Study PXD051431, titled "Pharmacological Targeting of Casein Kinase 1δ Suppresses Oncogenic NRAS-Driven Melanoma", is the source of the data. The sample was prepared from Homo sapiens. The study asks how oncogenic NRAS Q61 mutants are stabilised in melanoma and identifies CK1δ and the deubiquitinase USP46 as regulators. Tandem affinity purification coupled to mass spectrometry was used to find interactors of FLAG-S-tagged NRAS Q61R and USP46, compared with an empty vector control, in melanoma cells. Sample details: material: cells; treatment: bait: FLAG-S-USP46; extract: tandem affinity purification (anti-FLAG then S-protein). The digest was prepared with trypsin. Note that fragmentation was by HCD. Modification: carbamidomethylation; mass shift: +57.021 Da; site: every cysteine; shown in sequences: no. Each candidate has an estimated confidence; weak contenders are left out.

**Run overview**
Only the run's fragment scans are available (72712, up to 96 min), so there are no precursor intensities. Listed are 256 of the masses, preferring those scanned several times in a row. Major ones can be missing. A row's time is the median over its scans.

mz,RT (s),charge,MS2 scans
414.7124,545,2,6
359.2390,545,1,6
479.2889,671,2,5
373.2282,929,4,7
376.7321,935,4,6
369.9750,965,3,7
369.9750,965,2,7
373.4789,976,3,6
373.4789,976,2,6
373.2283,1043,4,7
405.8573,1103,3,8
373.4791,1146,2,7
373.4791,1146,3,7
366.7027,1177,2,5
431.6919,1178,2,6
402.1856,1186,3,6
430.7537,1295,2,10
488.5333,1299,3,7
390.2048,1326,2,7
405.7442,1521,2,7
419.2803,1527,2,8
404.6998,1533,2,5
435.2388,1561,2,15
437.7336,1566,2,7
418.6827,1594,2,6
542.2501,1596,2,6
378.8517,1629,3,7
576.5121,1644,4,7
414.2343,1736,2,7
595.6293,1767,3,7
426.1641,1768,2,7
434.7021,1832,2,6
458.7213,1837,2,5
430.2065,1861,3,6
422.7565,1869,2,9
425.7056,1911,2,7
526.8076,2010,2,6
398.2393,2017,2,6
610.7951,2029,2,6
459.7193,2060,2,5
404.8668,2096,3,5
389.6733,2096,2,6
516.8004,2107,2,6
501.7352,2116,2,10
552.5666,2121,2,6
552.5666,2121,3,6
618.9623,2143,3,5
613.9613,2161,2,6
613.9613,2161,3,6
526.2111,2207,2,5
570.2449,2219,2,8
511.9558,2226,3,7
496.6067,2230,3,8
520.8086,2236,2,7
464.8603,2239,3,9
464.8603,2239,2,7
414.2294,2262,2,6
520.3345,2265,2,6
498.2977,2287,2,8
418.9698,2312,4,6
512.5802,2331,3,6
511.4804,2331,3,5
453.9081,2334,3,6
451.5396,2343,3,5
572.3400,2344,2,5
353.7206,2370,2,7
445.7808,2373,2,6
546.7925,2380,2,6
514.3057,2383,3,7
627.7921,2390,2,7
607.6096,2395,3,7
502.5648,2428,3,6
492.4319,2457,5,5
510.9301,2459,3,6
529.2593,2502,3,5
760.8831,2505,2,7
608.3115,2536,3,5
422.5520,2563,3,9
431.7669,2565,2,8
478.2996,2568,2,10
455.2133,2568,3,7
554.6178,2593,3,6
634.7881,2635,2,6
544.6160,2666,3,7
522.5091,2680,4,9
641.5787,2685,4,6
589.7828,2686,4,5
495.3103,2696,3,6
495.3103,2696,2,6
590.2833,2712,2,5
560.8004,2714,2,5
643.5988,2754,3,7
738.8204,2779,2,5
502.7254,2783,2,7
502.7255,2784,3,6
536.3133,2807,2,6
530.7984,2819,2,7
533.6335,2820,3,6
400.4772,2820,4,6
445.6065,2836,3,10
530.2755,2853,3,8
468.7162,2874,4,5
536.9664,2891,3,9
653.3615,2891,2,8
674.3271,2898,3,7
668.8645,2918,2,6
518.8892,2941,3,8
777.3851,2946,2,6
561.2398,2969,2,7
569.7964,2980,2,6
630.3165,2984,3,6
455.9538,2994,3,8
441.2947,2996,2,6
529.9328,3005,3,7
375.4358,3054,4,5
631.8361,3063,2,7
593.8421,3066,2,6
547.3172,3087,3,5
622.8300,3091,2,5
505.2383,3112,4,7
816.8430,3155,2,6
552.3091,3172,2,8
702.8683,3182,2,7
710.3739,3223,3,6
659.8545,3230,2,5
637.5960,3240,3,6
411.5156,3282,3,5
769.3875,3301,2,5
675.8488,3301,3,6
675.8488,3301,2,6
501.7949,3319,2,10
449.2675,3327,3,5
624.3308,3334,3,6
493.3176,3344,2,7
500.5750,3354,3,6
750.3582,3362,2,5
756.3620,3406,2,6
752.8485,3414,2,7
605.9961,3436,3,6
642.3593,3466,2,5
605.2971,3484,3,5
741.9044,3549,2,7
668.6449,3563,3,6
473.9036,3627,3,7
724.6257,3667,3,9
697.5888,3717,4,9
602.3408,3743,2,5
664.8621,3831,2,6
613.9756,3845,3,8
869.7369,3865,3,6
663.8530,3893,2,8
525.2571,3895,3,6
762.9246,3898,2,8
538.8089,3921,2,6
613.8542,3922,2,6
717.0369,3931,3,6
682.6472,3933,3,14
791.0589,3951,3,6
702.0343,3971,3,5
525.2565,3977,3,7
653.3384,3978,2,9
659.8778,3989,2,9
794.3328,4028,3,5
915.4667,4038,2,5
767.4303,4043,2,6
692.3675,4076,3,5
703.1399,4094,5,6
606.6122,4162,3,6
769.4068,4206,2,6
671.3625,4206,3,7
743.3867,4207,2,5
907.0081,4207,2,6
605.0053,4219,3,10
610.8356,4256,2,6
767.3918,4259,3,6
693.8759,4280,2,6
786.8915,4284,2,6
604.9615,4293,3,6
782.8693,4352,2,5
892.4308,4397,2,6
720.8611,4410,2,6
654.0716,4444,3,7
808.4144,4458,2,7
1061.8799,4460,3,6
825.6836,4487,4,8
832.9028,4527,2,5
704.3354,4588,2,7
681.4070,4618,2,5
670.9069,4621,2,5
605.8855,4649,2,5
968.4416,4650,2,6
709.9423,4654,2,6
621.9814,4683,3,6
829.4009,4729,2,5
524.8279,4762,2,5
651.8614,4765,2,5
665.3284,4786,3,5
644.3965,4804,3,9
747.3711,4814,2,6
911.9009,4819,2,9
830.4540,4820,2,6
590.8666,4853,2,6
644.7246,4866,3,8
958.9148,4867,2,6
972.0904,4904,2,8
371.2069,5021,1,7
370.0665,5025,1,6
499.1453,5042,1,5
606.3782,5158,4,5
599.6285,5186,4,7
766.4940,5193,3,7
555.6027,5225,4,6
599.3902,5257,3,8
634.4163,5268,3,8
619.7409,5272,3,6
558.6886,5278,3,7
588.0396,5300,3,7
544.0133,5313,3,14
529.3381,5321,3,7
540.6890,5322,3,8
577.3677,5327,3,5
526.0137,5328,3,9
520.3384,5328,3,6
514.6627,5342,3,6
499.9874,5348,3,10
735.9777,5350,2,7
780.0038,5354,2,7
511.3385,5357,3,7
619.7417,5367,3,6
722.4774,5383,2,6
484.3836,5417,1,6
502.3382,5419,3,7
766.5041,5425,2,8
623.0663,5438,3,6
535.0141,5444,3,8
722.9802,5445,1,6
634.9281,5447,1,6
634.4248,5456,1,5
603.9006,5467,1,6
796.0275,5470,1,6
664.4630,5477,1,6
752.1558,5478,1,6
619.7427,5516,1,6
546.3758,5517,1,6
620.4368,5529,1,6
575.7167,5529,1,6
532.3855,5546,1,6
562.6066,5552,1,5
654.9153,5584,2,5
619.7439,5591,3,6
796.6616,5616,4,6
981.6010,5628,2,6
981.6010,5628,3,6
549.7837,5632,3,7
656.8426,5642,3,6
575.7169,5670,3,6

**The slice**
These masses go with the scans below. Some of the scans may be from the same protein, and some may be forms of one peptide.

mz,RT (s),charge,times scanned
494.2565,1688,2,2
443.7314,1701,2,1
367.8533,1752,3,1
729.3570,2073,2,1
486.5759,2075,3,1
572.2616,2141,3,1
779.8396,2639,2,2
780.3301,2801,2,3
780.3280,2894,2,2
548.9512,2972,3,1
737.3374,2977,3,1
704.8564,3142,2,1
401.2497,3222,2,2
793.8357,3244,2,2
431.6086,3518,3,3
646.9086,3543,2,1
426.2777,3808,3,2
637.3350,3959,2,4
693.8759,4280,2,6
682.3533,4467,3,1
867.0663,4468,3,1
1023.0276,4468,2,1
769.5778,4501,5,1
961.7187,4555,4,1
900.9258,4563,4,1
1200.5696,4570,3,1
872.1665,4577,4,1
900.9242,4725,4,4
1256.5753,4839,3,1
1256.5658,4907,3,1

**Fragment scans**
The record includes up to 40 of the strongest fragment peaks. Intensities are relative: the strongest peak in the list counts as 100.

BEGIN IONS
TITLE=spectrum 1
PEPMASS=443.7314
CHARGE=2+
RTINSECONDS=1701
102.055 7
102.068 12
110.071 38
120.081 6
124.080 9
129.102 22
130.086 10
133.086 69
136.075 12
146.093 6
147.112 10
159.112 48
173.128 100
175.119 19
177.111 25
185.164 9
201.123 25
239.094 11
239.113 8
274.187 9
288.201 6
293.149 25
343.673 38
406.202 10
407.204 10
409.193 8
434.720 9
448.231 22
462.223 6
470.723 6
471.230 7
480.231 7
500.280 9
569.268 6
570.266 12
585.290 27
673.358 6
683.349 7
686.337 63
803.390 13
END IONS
Best hit: SITHCLR (high)
Assignments: 173.128 (a2); 686.337 (y5); 110.071 (immonium H); 343.673 (y5^2+); 585.290 (y4); 293.149 (y4^2+); 201.123 (b2); 448.231 (y3); 175.119 (y1); 434.720 (prec-H2O^2+); 239.113 (internal TH); 288.201 (y2)

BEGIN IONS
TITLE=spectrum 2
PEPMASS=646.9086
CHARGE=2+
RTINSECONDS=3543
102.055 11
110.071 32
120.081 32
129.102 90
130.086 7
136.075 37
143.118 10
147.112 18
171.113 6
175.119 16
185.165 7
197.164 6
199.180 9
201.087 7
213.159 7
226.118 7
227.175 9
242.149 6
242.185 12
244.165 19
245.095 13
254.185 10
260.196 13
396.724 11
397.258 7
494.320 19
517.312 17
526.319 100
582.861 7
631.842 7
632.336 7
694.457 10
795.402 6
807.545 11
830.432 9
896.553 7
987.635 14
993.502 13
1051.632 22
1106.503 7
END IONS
Best hit: KLPM[Oxidation]ILALHLK (high)
Assignments: 526.319 (y9^2+); 129.102 (y1-H2O); 110.071 (immonium H); 1051.632 (y9); 494.320 (y9-CH4SO^2+); 147.112 (y1); 517.312 (b9^2+); 987.635 (y9-CH4SO); 260.196 (y2); 245.095 (internal PM[Oxidation]); 242.185 (b2); 807.545 (y7); 694.457 (y6); 199.180 (internal IL-CO); 227.175 (internal IL); 130.086 (y1-NH3); 582.861 (y10^2+); 397.258 (y3); 896.553 (b8)

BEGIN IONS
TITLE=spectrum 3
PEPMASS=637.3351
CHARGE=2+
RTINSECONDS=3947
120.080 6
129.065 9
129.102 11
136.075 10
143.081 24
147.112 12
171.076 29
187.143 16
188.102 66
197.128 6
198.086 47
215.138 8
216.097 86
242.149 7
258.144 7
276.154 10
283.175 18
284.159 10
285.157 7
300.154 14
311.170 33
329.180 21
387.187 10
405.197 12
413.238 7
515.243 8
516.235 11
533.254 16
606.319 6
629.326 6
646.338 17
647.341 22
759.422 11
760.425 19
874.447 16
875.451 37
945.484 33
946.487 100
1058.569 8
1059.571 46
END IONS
Best hit: NTIADILQEEK (high)
Assignments: 216.097 (b2); 188.102 (a2); 198.086 (b2-H2O); 945.484 (y8); 311.170 (b3-H2O); 329.180 (b3); 646.338 (y5); 187.143 (internal TI-CO); 533.254 (y4); 874.447 (y7); 300.154 (internal IAD); 147.112 (y1); 405.197 (y3); 129.102 (y1-H2O); 759.422 (y6); 387.187 (y3-H2O); 276.154 (y2); 1058.569 (y9); 515.243 (b5); 215.138 (internal TI); 413.238 (internal IADI); 242.149 (internal LQ); 258.144 (y2-H2O); 197.128 (internal TI-H2O)

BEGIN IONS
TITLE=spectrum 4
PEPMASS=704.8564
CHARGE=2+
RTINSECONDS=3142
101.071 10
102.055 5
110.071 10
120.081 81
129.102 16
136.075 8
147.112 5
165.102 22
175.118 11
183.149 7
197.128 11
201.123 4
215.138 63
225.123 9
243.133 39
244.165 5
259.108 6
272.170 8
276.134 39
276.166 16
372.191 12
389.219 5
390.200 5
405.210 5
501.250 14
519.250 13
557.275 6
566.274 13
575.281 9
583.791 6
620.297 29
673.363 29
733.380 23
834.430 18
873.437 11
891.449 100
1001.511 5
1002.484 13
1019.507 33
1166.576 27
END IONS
Best hit: EIFQGTLTNETR (high)
Assignments: 891.449 (y8); 120.081 (immonium F); 215.138 (a2); 243.133 (b2); 276.134 (internal FQ); 1019.507 (y9); 620.297 (y5); 1166.576 (y10); 733.380 (y6); 834.430 (y7); 276.166 (y2); 519.250 (y4); 1002.484 (y9-NH3); 372.191 (b3-H2O); 873.437 (b8-NH3); 175.118 (y1); 101.071 (immonium Q); 225.123 (b2-H2O); 575.281 (b5); 583.791 (y10^2+); 557.275 (b5-H2O); 405.210 (y3); 102.055 (a1); 390.200 (b3); 389.219 (internal IFQ)

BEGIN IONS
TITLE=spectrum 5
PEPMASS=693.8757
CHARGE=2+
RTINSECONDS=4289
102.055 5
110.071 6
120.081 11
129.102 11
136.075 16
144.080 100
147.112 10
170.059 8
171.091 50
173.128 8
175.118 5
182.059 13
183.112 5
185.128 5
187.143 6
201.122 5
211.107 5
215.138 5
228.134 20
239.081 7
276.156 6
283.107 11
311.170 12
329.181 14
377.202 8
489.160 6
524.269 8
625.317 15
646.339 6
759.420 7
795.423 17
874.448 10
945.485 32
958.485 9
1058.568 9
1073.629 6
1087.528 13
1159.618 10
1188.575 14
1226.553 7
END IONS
Relative to scan 3, this peptide measures about 113.08 Da heavier. The peaks in common include scan 3's y1, y2, y5, y6, y7, y8 and y9. Shifted by that mass: that scan's b2 to 329.181 (b3 here).
Best hit: LNTIADILQEEK (high)
Assignments: 945.485 (y8); 228.134 (b2); 329.181 (b3); 311.170 (b3-H2O); 129.102 (y1-H2O); 1159.618 (y10); 147.112 (y1); 874.448 (y7); 1058.568 (y9); 759.420 (y6); 646.339 (y5); 276.156 (y2); 102.055 (immonium E); 211.107 (b2-NH3)

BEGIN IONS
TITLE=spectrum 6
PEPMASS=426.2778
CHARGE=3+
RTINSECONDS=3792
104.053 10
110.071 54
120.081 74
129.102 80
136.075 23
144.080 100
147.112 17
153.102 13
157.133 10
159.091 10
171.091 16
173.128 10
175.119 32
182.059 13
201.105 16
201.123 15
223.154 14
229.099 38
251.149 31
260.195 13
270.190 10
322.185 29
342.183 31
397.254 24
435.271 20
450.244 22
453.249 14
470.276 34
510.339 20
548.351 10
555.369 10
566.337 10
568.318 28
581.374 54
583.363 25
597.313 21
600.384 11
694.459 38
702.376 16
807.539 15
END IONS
Compared with scan 2, the neutral mass is about 15.99 Da lighter. The peaks in common include that scan's y1, y2, y3, y6 and y7.
Best hit: KLPMILALHLK (high)
Assignments: 129.102 (y1-H2O); 110.071 (immonium H); 581.374 (y5); 694.459 (y6); 470.276 (b4); 342.183 (internal LPM); 322.185 (internal ALH); 583.363 (b5); 397.254 (y3); 435.271 (internal LALH); 510.339 (y4); 147.112 (y1); 807.539 (y7); 453.249 (b4-NH3); 260.195 (y2); 104.053 (immonium M); 555.369 (a5); 566.337 (b5-NH3)

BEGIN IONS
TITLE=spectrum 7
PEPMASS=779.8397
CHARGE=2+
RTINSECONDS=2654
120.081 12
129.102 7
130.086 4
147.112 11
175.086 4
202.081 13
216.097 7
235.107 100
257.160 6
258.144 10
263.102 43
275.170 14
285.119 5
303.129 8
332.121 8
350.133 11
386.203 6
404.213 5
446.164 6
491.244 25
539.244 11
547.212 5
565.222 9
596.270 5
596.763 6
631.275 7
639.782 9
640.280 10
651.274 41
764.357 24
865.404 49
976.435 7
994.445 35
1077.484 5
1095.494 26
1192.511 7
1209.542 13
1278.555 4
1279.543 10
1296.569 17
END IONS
Best hit: DFSNTETLCSEQK (high)
Assignments: 235.107 (a2); 865.404 (y7); 263.102 (b2); 651.274 (y5); 994.445 (y8); 1095.494 (y9); 491.244 (y4); 764.357 (y6); 1296.569 (y11); 275.170 (y2); 1209.542 (y10); 202.081 (internal SN); 120.081 (immonium F); 350.133 (b3); 147.112 (y1); 539.244 (y9-H2O^2+); 640.280 (y11-NH3^2+); 1279.543 (y11-NH3); 258.144 (y2-NH3); 639.782 (y11-H2O^2+); 565.222 (b5); 332.121 (b3-H2O); 303.129 (internal SNT); 976.435 (y8-H2O); 1192.511 (y10-NH3); 129.102 (y1-H2O); 216.097 (internal NT); 257.160 (y2-H2O); 386.203 (y3-H2O); 596.763 (y10-NH3^2+); 446.164 (b4-H2O); 596.270 (y10-H2O^2+); 547.212 (b5-H2O); 285.119 (internal SNT-H2O); 404.213 (y3); 1077.484 (y9-H2O); 130.086 (y1-NH3); 1278.555 (y11-H2O)

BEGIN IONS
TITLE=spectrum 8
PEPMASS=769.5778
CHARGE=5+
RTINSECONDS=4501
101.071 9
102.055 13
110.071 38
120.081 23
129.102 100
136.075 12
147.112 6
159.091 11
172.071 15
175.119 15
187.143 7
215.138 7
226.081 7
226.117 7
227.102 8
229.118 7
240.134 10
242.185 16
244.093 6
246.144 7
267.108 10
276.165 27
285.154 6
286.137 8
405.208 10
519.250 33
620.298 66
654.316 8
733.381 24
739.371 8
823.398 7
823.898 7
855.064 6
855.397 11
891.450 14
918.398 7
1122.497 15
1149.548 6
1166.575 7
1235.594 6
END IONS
Best hit: LKN[Deamidated]GNM[Oxidation]NEPAENNKPELTWVHEIFQGTLTNETR with an M+2 precursor (low) or LKNGNM[Oxidation]N[Deamidated]EPAENNKPELTWVHEIFQGTLTNETR with an M+2 precursor (very low) or LKNGN[Deamidated]M[Oxidation]NEPAENNKPELTWVHEIFQGTLTNETR with an M+2 precursor (very low)
Assignments (first sequence): 620.298 (y5); 110.071 (immonium H); 519.250 (y4); 276.165 (y2); 733.381 (y6); 120.081 (immonium F); 242.185 (b2); 175.119 (y1); 172.071 (internal GN); 891.450 (y8); 102.055 (immonium E); 159.091 (immonium W); 855.397 (b22^3+ 13C); 267.108 (internal HE); 405.208 (y3); 101.071 (immonium Q); 227.102 (internal EP); 654.316 (internal PAENNK); 226.081 (internal NE-H2O); 918.398 (b8); 187.143 (internal LT-CO); 215.138 (internal LT); 1166.575 (y10); 855.064 (b22^3+); 244.093 (internal NE); 1149.548 (y10-NH3)

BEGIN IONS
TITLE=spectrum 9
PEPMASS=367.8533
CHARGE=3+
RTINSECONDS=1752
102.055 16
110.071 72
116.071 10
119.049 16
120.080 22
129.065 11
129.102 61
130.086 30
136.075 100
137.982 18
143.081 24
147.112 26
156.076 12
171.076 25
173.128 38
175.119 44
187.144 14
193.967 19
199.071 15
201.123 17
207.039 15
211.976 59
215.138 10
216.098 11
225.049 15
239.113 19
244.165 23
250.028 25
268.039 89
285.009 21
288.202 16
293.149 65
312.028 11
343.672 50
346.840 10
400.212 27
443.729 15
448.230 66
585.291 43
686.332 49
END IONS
Compared with scan 1, this peptide measures about 215.09 Da heavier. Shared peaks include that scan's y1, y2, y3, y4, y4^2+, y5 and y5^2+.
Best hit: NTSITHCLR (high)
Assignments: 110.071 (immonium H); 448.230 (y3); 293.149 (y4^2+); 343.672 (y5^2+); 686.332 (y5); 175.119 (y1); 585.291 (y4); 400.212 (y6^2+); 288.202 (y2); 199.071 (b2-NH3); 443.729 (y7^2+); 216.098 (b2)

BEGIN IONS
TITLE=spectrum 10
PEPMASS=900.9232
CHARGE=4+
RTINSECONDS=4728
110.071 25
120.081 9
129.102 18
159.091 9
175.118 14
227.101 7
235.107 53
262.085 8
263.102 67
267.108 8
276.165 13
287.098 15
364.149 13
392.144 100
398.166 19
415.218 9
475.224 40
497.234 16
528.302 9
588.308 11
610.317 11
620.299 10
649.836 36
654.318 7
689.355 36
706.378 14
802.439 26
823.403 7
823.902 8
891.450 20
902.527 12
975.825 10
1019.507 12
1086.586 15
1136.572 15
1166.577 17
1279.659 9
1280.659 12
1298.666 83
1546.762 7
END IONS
Relative to scan 4, the neutral mass is about 2191.97 Da heavier. Recurring here: that scan's y1, y2, y5, y8, y9 and y10.
Best hit: N[Deamidated]GNM[Oxidation]NEPAENNKPELTWVHEIFQGTLTNETR (medium) or NGN[Deamidated]M[Oxidation]NEPAENNKPELTWVHEIFQGTLTNETR (very low)
Assignments (first sequence): 110.071 (immonium H); 891.450 (y8); 1166.577 (y10); 287.098 (b3); 175.118 (y1); 276.165 (y2); 1280.659 (y11 13C); 1019.507 (y9); 620.299 (y5); 120.081 (immonium F); 1279.659 (y11); 159.091 (immonium W)

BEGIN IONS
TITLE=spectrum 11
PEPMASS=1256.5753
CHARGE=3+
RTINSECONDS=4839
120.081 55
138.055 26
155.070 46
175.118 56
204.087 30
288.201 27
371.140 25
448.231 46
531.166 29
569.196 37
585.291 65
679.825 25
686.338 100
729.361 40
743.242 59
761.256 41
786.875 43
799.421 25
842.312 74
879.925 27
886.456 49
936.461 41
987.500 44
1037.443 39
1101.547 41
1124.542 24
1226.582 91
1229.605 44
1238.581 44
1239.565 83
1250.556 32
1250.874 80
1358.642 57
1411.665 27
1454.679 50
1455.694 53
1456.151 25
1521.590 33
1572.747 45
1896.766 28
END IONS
Relative to scan 9, the neutral mass is about 2666.17 Da heavier. The peaks in common include scan 9's y1, y2, y3, y4 and y5.
Best hit: CLN[Ammonia-loss]CETVSSKDEDFLDLSVDVEQNTSITHCLR (medium)
Assignments: 686.338 (y5); 1250.874 (prec-NH3^3+); 842.312 (b7-H2O); 585.291 (y4); 743.242 (b6-H2O); 1358.642 (y11); 175.118 (y1); 120.081 (immonium F); 1454.679 (y25^2+); 886.456 (y7); 448.231 (y3); 1572.747 (y13); 987.500 (y8); 1229.605 (y10); 786.875 (y13^2+); 761.256 (b6); 1101.547 (y9); 936.461 (y16^2+); 729.361 (y12^2+); 1521.590 (b13); 1250.556 (prec-H2O^3+); 531.166 (b4); 1896.766 (b16); 879.925 (y15^2+); 288.201 (y2); 799.421 (y6); 679.825 (y11^2+); 371.140 (b3)

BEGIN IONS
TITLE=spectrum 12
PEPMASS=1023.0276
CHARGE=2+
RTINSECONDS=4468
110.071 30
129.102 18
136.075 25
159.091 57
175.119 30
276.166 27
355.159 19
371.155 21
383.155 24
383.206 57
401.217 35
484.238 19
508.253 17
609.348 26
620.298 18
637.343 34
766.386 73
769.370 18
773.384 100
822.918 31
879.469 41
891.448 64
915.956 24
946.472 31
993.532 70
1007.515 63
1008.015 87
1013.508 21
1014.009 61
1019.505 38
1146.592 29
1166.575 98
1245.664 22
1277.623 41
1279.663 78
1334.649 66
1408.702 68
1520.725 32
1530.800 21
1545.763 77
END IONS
Relative to scan 4, this peptide measures about 636.34 Da heavier. Recurring here: scan 4's y1, y2, y5, y8, y9 and y10. Shifted by that mass: scan 4's b2 to 879.469 (b7 here).
Best hit: LTWVHEIFQGTLTNETR (high)
Assignments: 773.384 (y13^2+); 1166.575 (y10); 1279.663 (y11); 1545.763 (y13); 766.386 (b6); 1408.702 (y12); 891.448 (y8); 1014.009 (prec-H2O^2+); 159.091 (immonium W); 383.206 (b3-H2O); 879.469 (b7); 1019.505 (y9); 401.217 (b3); 637.343 (b5); 822.918 (y14^2+); 110.071 (immonium H); 175.119 (y1); 276.166 (y2); 609.348 (a5); 915.956 (y15^2+); 620.298 (y5)

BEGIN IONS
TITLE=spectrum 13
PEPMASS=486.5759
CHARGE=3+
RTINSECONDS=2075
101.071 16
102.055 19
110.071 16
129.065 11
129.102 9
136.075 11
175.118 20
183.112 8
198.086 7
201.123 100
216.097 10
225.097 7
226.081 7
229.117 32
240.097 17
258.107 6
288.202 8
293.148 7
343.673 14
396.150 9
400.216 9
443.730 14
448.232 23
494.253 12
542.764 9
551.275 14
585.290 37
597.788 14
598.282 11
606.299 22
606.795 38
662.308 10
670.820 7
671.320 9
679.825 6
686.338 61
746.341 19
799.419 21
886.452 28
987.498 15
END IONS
Relative to scan 9, the neutral mass is about 356.17 Da heavier. The peaks in common include that scan's y2, y3, y4, y4^2+, y5, y5^2+, y6^2+ and y7^2+.
Best hit: VEQNTSITHCLR (high)
Assignments: 201.123 (a2); 686.338 (y5); 606.795 (y10-NH3^2+); 585.290 (y4); 229.117 (b2); 886.452 (y7); 448.232 (y3); 606.299 (y10-H2O^2+); 799.419 (y6); 175.118 (y1); 102.055 (immonium E); 240.097 (internal EQ-H2O); 110.071 (immonium H); 101.071 (immonium Q); 987.498 (y8); 551.275 (y9^2+); 443.730 (y7^2+); 343.673 (y5^2+); 494.253 (y8^2+); 216.097 (internal NT); 400.216 (y6^2+); 671.320 (y11-H2O^2+ 13C); 542.764 (y9-NH3^2+); 288.202 (y2); 293.148 (y4^2+); 198.086 (internal NT-H2O); 670.820 (y11-H2O^2+); 258.107 (internal EQ); 679.825 (y11^2+)

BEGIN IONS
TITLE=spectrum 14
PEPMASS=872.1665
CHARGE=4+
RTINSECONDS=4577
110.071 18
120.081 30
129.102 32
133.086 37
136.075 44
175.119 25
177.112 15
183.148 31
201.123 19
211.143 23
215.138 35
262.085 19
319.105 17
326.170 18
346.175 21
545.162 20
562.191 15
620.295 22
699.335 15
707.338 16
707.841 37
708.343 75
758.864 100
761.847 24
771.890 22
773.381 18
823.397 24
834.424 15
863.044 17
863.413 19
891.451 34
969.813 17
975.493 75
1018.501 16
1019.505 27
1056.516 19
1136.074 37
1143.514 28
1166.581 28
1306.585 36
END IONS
Compared with scan 12, this peptide measures about 1440.60 Da heavier. The peaks in common include that scan's y1, y5, y8, y9, y10 and y13^2+.
Best hit: GNM[Oxidation]NEPAENNKPELTWVHEIFQGTLTNETR (fairly high)
Assignments: 975.493 (y25^3+); 1136.074 (y19^2+); 891.451 (y8); 120.081 (immonium F); 1166.581 (y10); 1019.505 (y9); 175.119 (y1); 620.295 (y5); 545.162 (b5-NH3); 1056.516 (y27^3+); 110.071 (immonium H); 773.381 (y13^2+); 319.105 (b3); 1018.501 (y26^3+); 562.191 (b5); 834.424 (y7)

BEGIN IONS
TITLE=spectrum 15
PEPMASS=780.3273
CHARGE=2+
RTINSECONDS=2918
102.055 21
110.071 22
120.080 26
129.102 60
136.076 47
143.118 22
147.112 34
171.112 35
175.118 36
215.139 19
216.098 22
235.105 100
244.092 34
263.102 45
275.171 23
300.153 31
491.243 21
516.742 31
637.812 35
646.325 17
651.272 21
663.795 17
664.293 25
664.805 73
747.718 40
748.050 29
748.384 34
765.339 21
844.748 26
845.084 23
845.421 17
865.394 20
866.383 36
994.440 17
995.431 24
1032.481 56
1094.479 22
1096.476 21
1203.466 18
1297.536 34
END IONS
Best hit: unassigned

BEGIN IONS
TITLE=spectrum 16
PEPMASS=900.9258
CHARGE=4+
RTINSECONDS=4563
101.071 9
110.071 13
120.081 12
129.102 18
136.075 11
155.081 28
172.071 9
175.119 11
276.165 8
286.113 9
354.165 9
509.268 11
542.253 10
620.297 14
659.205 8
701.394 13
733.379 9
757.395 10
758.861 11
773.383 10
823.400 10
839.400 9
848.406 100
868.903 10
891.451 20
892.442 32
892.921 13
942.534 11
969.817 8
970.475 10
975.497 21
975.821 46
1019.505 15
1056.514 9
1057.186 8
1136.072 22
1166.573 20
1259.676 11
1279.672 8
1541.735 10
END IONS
Best hit: NGNM[Oxidation]NEPAENNKPELTWVHEIFQGTLTNETR with an M+1 precursor (medium) or NGNM[Oxidation]NEPAEN[Deamidated]NKPELTWVHEIFQGTLTNETR (very low) or NGNM[Oxidation]NEPAENN[Deamidated]KPELTWVHEIFQGTLTNETR (very low) or NGNM[Oxidation]N[Deamidated]EPAENNKPELTWVHEIFQGTLTNETR (very low)
Assignments (first sequence): 1136.072 (y19^2+); 975.497 (y25^3+); 1166.573 (y10); 891.451 (y8); 1019.505 (y9); 620.297 (y5); 110.071 (immonium H); 120.081 (immonium F); 175.119 (y1); 773.383 (y13^2+); 1056.514 (y27^3+); 733.379 (y6); 172.071 (b2); 286.113 (b3); 101.071 (immonium Q); 1279.672 (y11); 659.205 (b6-NH3); 276.165 (y2)

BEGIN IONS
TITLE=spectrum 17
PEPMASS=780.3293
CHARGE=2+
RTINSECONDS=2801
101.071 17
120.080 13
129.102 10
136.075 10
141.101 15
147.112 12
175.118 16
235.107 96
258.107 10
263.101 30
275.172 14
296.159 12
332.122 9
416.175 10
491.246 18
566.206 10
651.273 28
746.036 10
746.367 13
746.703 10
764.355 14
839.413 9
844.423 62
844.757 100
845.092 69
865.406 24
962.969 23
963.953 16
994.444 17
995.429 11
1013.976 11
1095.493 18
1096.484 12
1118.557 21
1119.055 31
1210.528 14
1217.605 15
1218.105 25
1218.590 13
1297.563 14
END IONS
Compared with scan 7, the neutral mass is about 0.98 Da heavier. Recurring here: that scan's y1, y2, y4, y5, y6, y7, y8 and y9. Moved by the same mass: scan 7's b5 to 566.206, y10 to 1210.528, y11 to 1297.563.
Best hit: DFSN[Deamidated]TETLCSEQK (high)
Assignments: 235.107 (a2); 263.101 (b2); 651.273 (y5); 865.406 (y7); 1095.493 (y9); 491.246 (y4); 101.071 (immonium Q); 994.444 (y8); 1297.563 (y11); 764.355 (y6); 275.172 (y2); 1210.528 (y10); 120.080 (immonium F); 147.112 (y1); 129.102 (y1-H2O); 566.206 (b5); 332.122 (b3-H2O)

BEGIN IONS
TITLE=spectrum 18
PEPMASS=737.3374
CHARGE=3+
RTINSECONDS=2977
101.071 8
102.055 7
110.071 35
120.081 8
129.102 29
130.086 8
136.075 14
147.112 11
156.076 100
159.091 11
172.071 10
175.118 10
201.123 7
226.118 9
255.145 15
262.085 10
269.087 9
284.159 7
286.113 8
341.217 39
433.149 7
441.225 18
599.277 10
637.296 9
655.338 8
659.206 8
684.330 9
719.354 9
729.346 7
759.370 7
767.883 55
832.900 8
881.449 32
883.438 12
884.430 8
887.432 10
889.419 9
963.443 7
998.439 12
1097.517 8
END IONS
Best hit: NGNM[Oxidation]NEPAENNKPELTWVH (high)
Assignments: 156.076 (y1); 767.883 (y13^2+); 110.071 (immonium H); 881.449 (y7); 441.225 (y3); 255.145 (y2); 159.091 (immonium W); 172.071 (b2); 262.085 (internal NM[Oxidation]); 889.419 (y15^2+); 719.354 (y12^2+); 269.087 (b3-NH3); 286.113 (b3); 659.206 (b6-NH3); 759.370 (y13-NH3^2+); 102.055 (immonium E); 433.149 (b4)

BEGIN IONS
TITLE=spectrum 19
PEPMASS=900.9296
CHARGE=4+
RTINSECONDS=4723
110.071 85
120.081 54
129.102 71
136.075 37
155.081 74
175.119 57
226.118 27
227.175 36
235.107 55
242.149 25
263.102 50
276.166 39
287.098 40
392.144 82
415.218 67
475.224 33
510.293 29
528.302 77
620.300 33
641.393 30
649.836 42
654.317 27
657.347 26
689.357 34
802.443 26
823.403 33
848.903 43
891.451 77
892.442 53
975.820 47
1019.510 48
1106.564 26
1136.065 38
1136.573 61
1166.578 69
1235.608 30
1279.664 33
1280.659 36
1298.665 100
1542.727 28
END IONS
Against scan 14, this peptide measures about 115.05 Da heavier. Shared peaks include scan 14's y1, y5, y8, y9, y10 and y19^2+.
Best hit: N[Deamidated]GNM[Oxidation]NEPAENNKPELTWVHEIFQGTLTNETR (low) or NGNM[Oxidation]NEPAENNKPELTWVHEIFQGTLTNETR with an M+1 precursor (very low) or NGN[Deamidated]M[Oxidation]NEPAENNKPELTWVHEIFQGTLTNETR (very low)
Assignments (first sequence): 110.071 (immonium H); 891.451 (y8); 1166.578 (y10); 1136.573 (y19^2+ 13C); 175.119 (y1); 120.081 (immonium F); 1019.510 (y9); 287.098 (b3); 276.166 (y2); 1136.065 (y19^2+); 1280.659 (y11 13C); 620.300 (y5); 1279.664 (y11); 654.317 (internal PAENNK)

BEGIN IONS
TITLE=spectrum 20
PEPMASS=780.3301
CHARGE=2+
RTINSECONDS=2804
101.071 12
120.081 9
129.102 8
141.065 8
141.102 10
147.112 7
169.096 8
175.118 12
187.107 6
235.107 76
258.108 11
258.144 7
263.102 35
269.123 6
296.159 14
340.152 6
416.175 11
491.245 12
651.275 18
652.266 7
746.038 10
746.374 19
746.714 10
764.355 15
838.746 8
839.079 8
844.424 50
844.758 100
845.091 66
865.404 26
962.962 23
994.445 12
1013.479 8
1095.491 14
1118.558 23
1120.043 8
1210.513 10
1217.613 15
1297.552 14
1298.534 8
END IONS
The same precursor as scan 17 and at about the same time. The peaks in common include scan 17's y4, y5, y6, y7, y8, y9, y10 and y11.
Best hit: DFSN[Deamidated]TETLCSEQK (high)
Assignments: 235.107 (a2); 263.102 (b2); 865.404 (y7); 651.275 (y5); 764.355 (y6); 1095.491 (y9); 1297.552 (y11); 994.445 (y8); 491.245 (y4); 101.071 (immonium Q); 1210.513 (y10); 120.081 (immonium F); 129.102 (y1-H2O); 258.144 (y2-NH3); 147.112 (y1)

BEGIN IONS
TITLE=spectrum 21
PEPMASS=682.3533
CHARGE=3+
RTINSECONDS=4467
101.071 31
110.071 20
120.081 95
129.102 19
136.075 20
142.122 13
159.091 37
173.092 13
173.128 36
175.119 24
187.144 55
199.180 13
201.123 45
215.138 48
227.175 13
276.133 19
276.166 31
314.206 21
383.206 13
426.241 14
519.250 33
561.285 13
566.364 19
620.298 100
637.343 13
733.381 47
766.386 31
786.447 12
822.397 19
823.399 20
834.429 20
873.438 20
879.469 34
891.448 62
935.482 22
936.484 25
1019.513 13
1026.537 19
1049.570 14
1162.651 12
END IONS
The same neutral mass as scan 12, at another charge and at about the same time. Shared peaks include scan 12's b5, b6, b7, y1, y2, y5, y8 and y9.
Best hit: LTWVHEIFQGTLTNETR (high)
Assignments: 620.298 (y5); 120.081 (immonium F); 891.448 (y8); 187.144 (a2); 215.138 (b2); 733.381 (y6); 159.091 (immonium W); 879.469 (b7); 519.250 (y4); 766.386 (b6); 101.071 (immonium Q); 276.166 (y2); 175.119 (y1); 873.438 (y8-H2O); 110.071 (immonium H); 834.429 (y7); 276.133 (internal FQ); 1026.537 (b8); 637.343 (b5); 1019.513 (y9); 383.206 (b3-H2O)

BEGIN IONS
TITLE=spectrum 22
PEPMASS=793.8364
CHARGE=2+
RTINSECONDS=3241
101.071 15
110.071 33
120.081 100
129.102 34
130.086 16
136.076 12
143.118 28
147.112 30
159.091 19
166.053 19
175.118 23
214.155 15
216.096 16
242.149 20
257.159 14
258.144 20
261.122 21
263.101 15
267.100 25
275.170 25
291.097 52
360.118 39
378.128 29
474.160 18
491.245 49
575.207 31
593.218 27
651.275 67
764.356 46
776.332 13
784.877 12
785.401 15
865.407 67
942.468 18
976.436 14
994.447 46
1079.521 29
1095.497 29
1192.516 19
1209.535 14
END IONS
Relative to scan 7, this peptide measures about 27.99 Da heavier. The peaks in common include that scan's y2, y4, y5, y6, y7, y8, y9 and y10. Shifted by that mass: scan 7's b2 to 291.097, b3 to 378.128, b5 to 593.218.
Best hit: [Formyl]-DFSNTETLCSEQK (fairly high)
Assignments: 120.081 (immonium F); 865.407 (y7); 651.275 (y5); 291.097 (b2); 491.245 (y4); 764.356 (y6); 994.447 (y8); 360.118 (b3-H2O); 129.102 (y1-H2O); 575.207 (b5-H2O); 147.112 (y1); 1095.497 (y9); 378.128 (b3); 593.218 (b5); 275.170 (y2); 258.144 (y2-NH3); 1192.516 (y10-NH3); 474.160 (b4-H2O); 216.096 (internal NT); 130.086 (y1-NH3); 101.071 (immonium Q); 263.101 (a2); 257.159 (y2-H2O); 976.436 (y8-H2O); 1209.535 (y10)

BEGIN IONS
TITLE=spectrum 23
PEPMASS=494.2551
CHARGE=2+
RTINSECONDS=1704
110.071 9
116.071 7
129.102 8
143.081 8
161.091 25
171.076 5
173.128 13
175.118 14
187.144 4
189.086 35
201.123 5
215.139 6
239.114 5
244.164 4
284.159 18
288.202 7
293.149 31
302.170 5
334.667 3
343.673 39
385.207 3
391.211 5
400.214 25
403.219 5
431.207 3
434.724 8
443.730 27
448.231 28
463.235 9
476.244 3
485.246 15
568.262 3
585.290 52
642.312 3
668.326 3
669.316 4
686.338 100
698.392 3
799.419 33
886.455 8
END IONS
Against scan 1, this peptide measures about 101.05 Da heavier. Recurring here: that scan's y1, y2, y3, y4, y4^2+, y5 and y5^2+. Moved by the same mass: that scan's b2 to 302.170 (b3 here).
Best hit: TSITHCLR (high)
Assignments: 686.338 (y5); 585.290 (y4); 343.673 (y5^2+); 189.086 (b2); 799.419 (y6); 293.149 (y4^2+); 448.231 (y3); 443.730 (y7^2+); 161.091 (a2); 400.214 (y6^2+); 284.159 (b3-H2O); 485.246 (prec-H2O^2+); 175.118 (y1); 173.128 (internal SI-CO); 110.071 (immonium H); 434.724 (y7-H2O^2+); 886.455 (y7); 288.202 (y2); 215.139 (internal IT); 391.211 (y6-H2O^2+); 239.114 (internal TH); 201.123 (internal SI); 302.170 (b3); 403.219 (b4); 171.076 (b2-H2O); 669.316 (y5-NH3); 187.144 (internal IT-CO); 668.326 (y5-H2O); 334.667 (y5-H2O^2+); 431.207 (y3-NH3); 385.207 (b4-H2O); 568.262 (y4-NH3)

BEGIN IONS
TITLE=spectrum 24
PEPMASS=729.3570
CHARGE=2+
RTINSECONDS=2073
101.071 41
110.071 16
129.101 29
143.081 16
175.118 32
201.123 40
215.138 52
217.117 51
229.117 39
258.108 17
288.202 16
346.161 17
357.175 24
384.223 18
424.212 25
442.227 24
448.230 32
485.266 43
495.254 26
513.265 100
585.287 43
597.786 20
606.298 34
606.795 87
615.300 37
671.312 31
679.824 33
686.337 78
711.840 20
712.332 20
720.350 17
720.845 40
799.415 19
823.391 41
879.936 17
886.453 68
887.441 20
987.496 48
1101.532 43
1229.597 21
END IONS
Same neutral mass as scan 13, at another charge and at about the same time. Shared peaks include scan 13's y2, y3, y4, y5, y6, y7, y8 and y11^2+.
Best hit: VEQNTSITHCLR (high)
Assignments: 606.795 (y10-NH3^2+); 686.337 (y5); 886.453 (y7); 215.138 (internal IT); 987.496 (y8); 1101.532 (y9); 585.287 (y4); 101.071 (immonium Q); 720.845 (prec-NH3^2+); 201.123 (a2); 229.117 (b2); 615.300 (y10^2+); 606.298 (y10-H2O^2+); 679.824 (y11^2+); 448.230 (y3); 175.118 (y1); 671.312 (y11-NH3^2+); 357.175 (b3); 1229.597 (y10); 799.415 (y6); 258.108 (internal EQ); 720.350 (prec-H2O^2+); 110.071 (immonium H); 288.202 (y2)

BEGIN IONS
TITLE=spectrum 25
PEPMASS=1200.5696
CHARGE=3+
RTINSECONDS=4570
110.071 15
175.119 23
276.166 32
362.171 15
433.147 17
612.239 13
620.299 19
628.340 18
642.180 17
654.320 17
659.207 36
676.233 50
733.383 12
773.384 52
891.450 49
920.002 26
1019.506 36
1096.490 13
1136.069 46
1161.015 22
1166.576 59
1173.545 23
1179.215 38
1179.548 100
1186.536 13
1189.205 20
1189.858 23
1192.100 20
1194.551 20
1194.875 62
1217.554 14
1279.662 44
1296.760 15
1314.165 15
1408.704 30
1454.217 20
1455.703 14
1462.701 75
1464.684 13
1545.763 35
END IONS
Relative to scan 14, the neutral mass is about 114.05 Da heavier. The peaks in common include that scan's y1, y5, y8, y9, y10, y13^2+ and y19^2+. Moved by the same mass: scan 14's b3 to 433.147 (b4 here), b5 to 676.233 (b6 here).
Best hit: NGNM[Oxidation]NEPAENNKPELTWVHEIFQGTLTNETR (fairly high)
Assignments: 1166.576 (y10); 773.384 (y13^2+); 676.233 (b6); 891.450 (y8); 1136.069 (y19^2+); 1279.662 (y11); 659.207 (b6-NH3); 1019.506 (y9); 1545.763 (y13); 276.166 (y2); 1408.704 (y12); 175.119 (y1); 1161.015 (b20^2+); 1454.217 (y25-NH3^2+); 1194.551 (prec-H2O^3+); 620.299 (y5); 433.147 (b4); 654.320 (internal PAENNK); 110.071 (immonium H); 1314.165 (y22^2+); 1217.554 (b21^2+); 612.239 (b6-CH4SO); 1096.490 (b19^2+); 733.383 (y6)

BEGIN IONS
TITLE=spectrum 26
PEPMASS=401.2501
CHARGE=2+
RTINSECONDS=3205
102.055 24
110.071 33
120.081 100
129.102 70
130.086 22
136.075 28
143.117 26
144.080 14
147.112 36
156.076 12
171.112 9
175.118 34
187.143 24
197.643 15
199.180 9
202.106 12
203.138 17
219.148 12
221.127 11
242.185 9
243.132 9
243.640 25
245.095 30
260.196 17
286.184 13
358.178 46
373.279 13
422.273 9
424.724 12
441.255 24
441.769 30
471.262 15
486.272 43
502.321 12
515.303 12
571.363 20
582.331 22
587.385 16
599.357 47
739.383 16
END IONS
Best hit: KLPM[Oxidation]ILA (fairly high)
Assignments: 599.357 (b5); 486.272 (b4); 243.640 (b4^2+); 582.331 (b5-NH3); 571.363 (a5); 203.138 (y2); 242.185 (b2); 422.273 (b4-CH4SO)

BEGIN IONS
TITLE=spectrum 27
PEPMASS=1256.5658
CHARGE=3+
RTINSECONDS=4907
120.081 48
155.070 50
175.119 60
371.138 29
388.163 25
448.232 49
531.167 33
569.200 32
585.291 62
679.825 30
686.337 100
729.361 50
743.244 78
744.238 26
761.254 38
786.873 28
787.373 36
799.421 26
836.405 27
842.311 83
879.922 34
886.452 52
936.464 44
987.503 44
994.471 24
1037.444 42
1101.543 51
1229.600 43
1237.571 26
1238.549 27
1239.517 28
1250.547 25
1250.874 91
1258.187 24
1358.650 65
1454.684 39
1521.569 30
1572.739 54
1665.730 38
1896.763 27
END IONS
Relative to scan 13, the neutral mass is about 2309.97 Da heavier. Recurring here: scan 13's y1, y3, y4, y5, y6, y7, y8 and y11^2+.
Best hit: CLN[Ammonia-loss]CETVSSKDEDFLDLSVDVEQNTSITHCLR (medium)
Assignments: 686.337 (y5); 1250.874 (prec-H2O^3+ 13C); 842.311 (b7-H2O); 743.244 (b6-H2O); 1358.650 (y11); 585.291 (y4); 175.119 (y1); 1572.739 (y13); 886.452 (y7); 1101.543 (y9); 729.361 (y12^2+); 448.232 (y3); 120.081 (immonium F); 936.464 (y16^2+); 987.503 (y8); 1229.600 (y10); 1454.684 (y25^2+); 761.254 (b6); 787.373 (y13^2+ 13C); 879.922 (y15^2+); 531.167 (b4); 1521.569 (b13); 679.825 (y11^2+); 371.138 (b3); 786.873 (y13^2+); 836.405 (y14^2+); 1896.763 (b16); 799.421 (y6); 1237.571 (y21-NH3^2+); 1250.547 (prec-H2O^3+)

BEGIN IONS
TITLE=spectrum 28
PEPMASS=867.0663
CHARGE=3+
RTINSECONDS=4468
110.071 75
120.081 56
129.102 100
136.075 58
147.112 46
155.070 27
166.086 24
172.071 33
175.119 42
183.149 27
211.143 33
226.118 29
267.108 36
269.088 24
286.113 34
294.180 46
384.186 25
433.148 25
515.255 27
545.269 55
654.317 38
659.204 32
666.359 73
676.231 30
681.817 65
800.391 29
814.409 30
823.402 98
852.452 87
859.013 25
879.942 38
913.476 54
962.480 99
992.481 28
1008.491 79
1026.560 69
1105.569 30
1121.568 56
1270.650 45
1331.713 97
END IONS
Against scan 18, this peptide measures about 389.19 Da heavier. The peaks in common include scan 18's b2, b3 and b4. Moved by the same mass, divided by the ion's charge: that scan's y1 to 545.269 (y4 here), y7 to 1270.650 (y10 here), y13^2+ to 962.480 (y16^2+ here).
Best hit: NGNM[Oxidation]NEPAENNKPELTWVHEIF (fairly high)
Assignments: 962.480 (y16^2+); 110.071 (immonium H); 120.081 (immonium F); 545.269 (y4); 1270.650 (y10); 654.317 (internal PAENNK); 286.113 (b3); 172.071 (b2); 659.204 (b6-NH3); 676.231 (b6); 433.148 (b4); 269.088 (b3-NH3); 166.086 (y1)

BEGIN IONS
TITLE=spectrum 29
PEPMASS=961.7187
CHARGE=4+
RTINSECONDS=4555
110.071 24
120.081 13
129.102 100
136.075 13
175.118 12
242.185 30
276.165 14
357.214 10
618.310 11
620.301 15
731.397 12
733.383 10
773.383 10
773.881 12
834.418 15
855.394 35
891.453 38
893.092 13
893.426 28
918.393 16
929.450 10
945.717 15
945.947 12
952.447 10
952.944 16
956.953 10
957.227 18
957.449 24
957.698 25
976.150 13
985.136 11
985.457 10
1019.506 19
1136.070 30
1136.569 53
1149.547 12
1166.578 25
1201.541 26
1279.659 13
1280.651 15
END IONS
Best hit: LKN[Deamidated]GNM[Oxidation]NEPAENNKPELTWVHEIFQGTLTNETR with an M+2 precursor (fairly high)
Assignments: 1136.569 (y19^2+ 13C); 891.453 (y8); 1136.070 (y19^2+); 242.185 (b2); 1166.578 (y10); 110.071 (immonium H); 1019.506 (y9); 918.393 (b8); 620.301 (y5); 276.165 (y2); 1279.659 (y11); 120.081 (immonium F); 175.118 (y1); 773.881 (y13^2+ 13C); 1149.547 (y10-NH3); 773.383 (y13^2+); 733.383 (y6); 357.214 (b3); 956.953 (prec-NH3^4+)

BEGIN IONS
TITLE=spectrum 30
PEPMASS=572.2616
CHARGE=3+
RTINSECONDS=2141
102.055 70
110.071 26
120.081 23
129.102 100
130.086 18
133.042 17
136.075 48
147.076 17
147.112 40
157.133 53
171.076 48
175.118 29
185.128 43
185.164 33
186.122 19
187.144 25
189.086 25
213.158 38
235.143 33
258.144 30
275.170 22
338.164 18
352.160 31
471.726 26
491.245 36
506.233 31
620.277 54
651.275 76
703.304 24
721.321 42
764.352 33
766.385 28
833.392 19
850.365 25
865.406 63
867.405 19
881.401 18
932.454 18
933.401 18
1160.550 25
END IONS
Compared with scan 7, the neutral mass is about 156.10 Da heavier. The peaks in common include that scan's y1, y2, y4, y5, y6 and y7. Shifted by that mass: that scan's b3 to 506.233 (b4 here), b5 to 721.321 (b6 here).
Best hit: RDFSNTETLCSEQK (high)
Assignments: 129.102 (y1-H2O); 651.275 (y5); 102.055 (immonium E); 865.406 (y7); 620.277 (b5); 721.321 (b6); 147.112 (y1); 491.245 (y4); 764.352 (y6); 506.233 (b4); 352.160 (b6-H2O^2+); 258.144 (y2-NH3); 850.365 (b7); 120.081 (immonium F); 275.170 (y2); 130.086 (y1-NH3); 933.401 (b8-H2O); 133.042 (immonium C(cam))

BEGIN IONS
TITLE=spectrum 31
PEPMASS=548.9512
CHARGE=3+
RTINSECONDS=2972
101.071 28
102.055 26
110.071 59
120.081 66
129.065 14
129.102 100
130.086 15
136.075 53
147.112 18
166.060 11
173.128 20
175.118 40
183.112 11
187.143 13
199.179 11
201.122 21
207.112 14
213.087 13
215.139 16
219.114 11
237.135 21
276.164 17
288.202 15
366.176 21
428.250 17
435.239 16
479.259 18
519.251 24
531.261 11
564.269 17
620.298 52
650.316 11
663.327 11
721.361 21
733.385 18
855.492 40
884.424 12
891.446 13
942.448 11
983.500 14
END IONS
Compared with scan 4, the neutral mass is about 236.13 Da heavier. The peaks in common include that scan's y1, y2, y4, y5, y6 and y8. Shifted by that mass: scan 4's b2 to 479.259 (b4 here).
Best hit: VHEIFQGTLTNETR (high)
Assignments: 120.081 (immonium F); 110.071 (immonium H); 620.298 (y5); 175.118 (y1); 101.071 (immonium Q); 102.055 (immonium E); 519.251 (y4); 237.135 (b2); 366.176 (b3); 733.385 (y6); 479.259 (b4); 276.164 (y2); 891.446 (y8)

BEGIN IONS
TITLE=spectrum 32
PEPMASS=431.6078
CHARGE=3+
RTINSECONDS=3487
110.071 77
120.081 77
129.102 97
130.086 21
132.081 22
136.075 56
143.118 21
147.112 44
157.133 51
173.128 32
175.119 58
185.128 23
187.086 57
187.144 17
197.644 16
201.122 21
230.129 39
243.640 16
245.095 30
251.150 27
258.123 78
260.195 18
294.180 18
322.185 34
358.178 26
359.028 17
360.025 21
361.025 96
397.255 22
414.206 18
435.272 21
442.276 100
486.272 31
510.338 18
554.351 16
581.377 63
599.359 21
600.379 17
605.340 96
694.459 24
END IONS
The same neutral mass as scan 2, at another charge. Shared peaks include scan 2's y1, y2, y3 and y6.
Best hit: KLPM[Oxidation]ILALHLK (high)
Assignments: 129.102 (y1-H2O); 110.071 (immonium H); 581.377 (y5); 147.112 (y1); 322.185 (internal ALH); 486.272 (b4); 358.178 (internal LPM[Oxidation]); 694.459 (y6); 397.255 (y3); 599.359 (b5); 435.272 (internal LALH); 130.086 (y1-NH3); 260.195 (y2); 510.338 (y4); 243.640 (b4^2+)

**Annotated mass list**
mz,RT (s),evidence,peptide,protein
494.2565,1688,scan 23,TSITHCLR,USP46 (or a close relative)
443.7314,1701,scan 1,SITHCLR,USP46 (or a close relative)
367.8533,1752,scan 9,NTSITHCLR,USP46 (or a close relative)
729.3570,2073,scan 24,VEQNTSITHCLR,USP46 (or a close relative)
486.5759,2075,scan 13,VEQNTSITHCLR,USP46 (or a close relative)
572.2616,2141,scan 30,RDFSNTETLCSEQK,USP46
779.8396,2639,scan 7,DFSNTETLCSEQK,USP46
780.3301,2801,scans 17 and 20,DFSN[Deamidated]TETLCSEQK,USP46
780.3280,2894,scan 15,unassigned,-
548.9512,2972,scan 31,VHEIFQGTLTNETR,USP46 (or a close relative)
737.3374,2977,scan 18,NGNM[Oxidation]NEPAENNKPELTWVH,USP46
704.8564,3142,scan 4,EIFQGTLTNETR,USP46 (or a close relative)
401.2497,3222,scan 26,KLPM[Oxidation]ILA,USP46 (or a close relative)
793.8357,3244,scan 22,[Formyl]-DFSNTETLCSEQK,USP46
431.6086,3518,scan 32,KLPM[Oxidation]ILALHLK,USP46 (or a close relative)
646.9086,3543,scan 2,KLPM[Oxidation]ILALHLK,USP46 (or a close relative)
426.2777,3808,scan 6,KLPMILALHLK,USP46 (or a close relative)
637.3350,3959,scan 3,NTIADILQEEK,USP46
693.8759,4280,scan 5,LNTIADILQEEK,USP46
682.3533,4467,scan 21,LTWVHEIFQGTLTNETR,USP46
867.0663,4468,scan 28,NGNM[Oxidation]NEPAENNKPELTWVHEIF,USP46
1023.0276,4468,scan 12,LTWVHEIFQGTLTNETR,USP46
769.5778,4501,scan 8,LKN[Deamidated]GNM[Oxidation]NEPAENNKPELTWVHEIFQGTLTNETR with an M+2 precursor (uncertain),USP46
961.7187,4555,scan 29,LKN[Deamidated]GNM[Oxidation]NEPAENNKPELTWVHEIFQGTLTNETR with an M+2 precursor,USP46
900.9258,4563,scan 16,NGNM[Oxidation]NEPAENNKPELTWVHEIFQGTLTNETR with an M+1 precursor (uncertain),USP46
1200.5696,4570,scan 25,NGNM[Oxidation]NEPAENNKPELTWVHEIFQGTLTNETR,USP46
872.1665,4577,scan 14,GNM[Oxidation]NEPAENNKPELTWVHEIFQGTLTNETR,USP46
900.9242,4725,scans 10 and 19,N[Deamidated]GNM[Oxidation]NEPAENNKPELTWVHEIFQGTLTNETR (uncertain),"USP46, if the peptide is right"
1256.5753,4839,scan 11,CLN[Ammonia-loss]CETVSSKDEDFLDLSVDVEQNTSITHCLR (uncertain),"USP46, if the peptide is right"
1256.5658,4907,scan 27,CLN[Ammonia-loss]CETVSSKDEDFLDLSVDVEQNTSITHCLR (uncertain),"USP46, if the peptide is right"

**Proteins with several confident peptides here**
- Scans 1, 2, 3, 4, 5, 6, 7, 8, 9, 12, 13, 14, 16, 17, 18, 19, 20, 21, 22, 23, 24, 25, 26, 28, 29, 30, 31 and 32: 18 peptides of Ubiquitin carboxyl-terminal hydrolase 46 (USP46, P62068). These scans cover residues 129-140, 149-181, 202-226 and 246-256 of its 366 residues. 8 of the peptides could also come from a close relative. Scans 10, 11 and 27 may belong here too.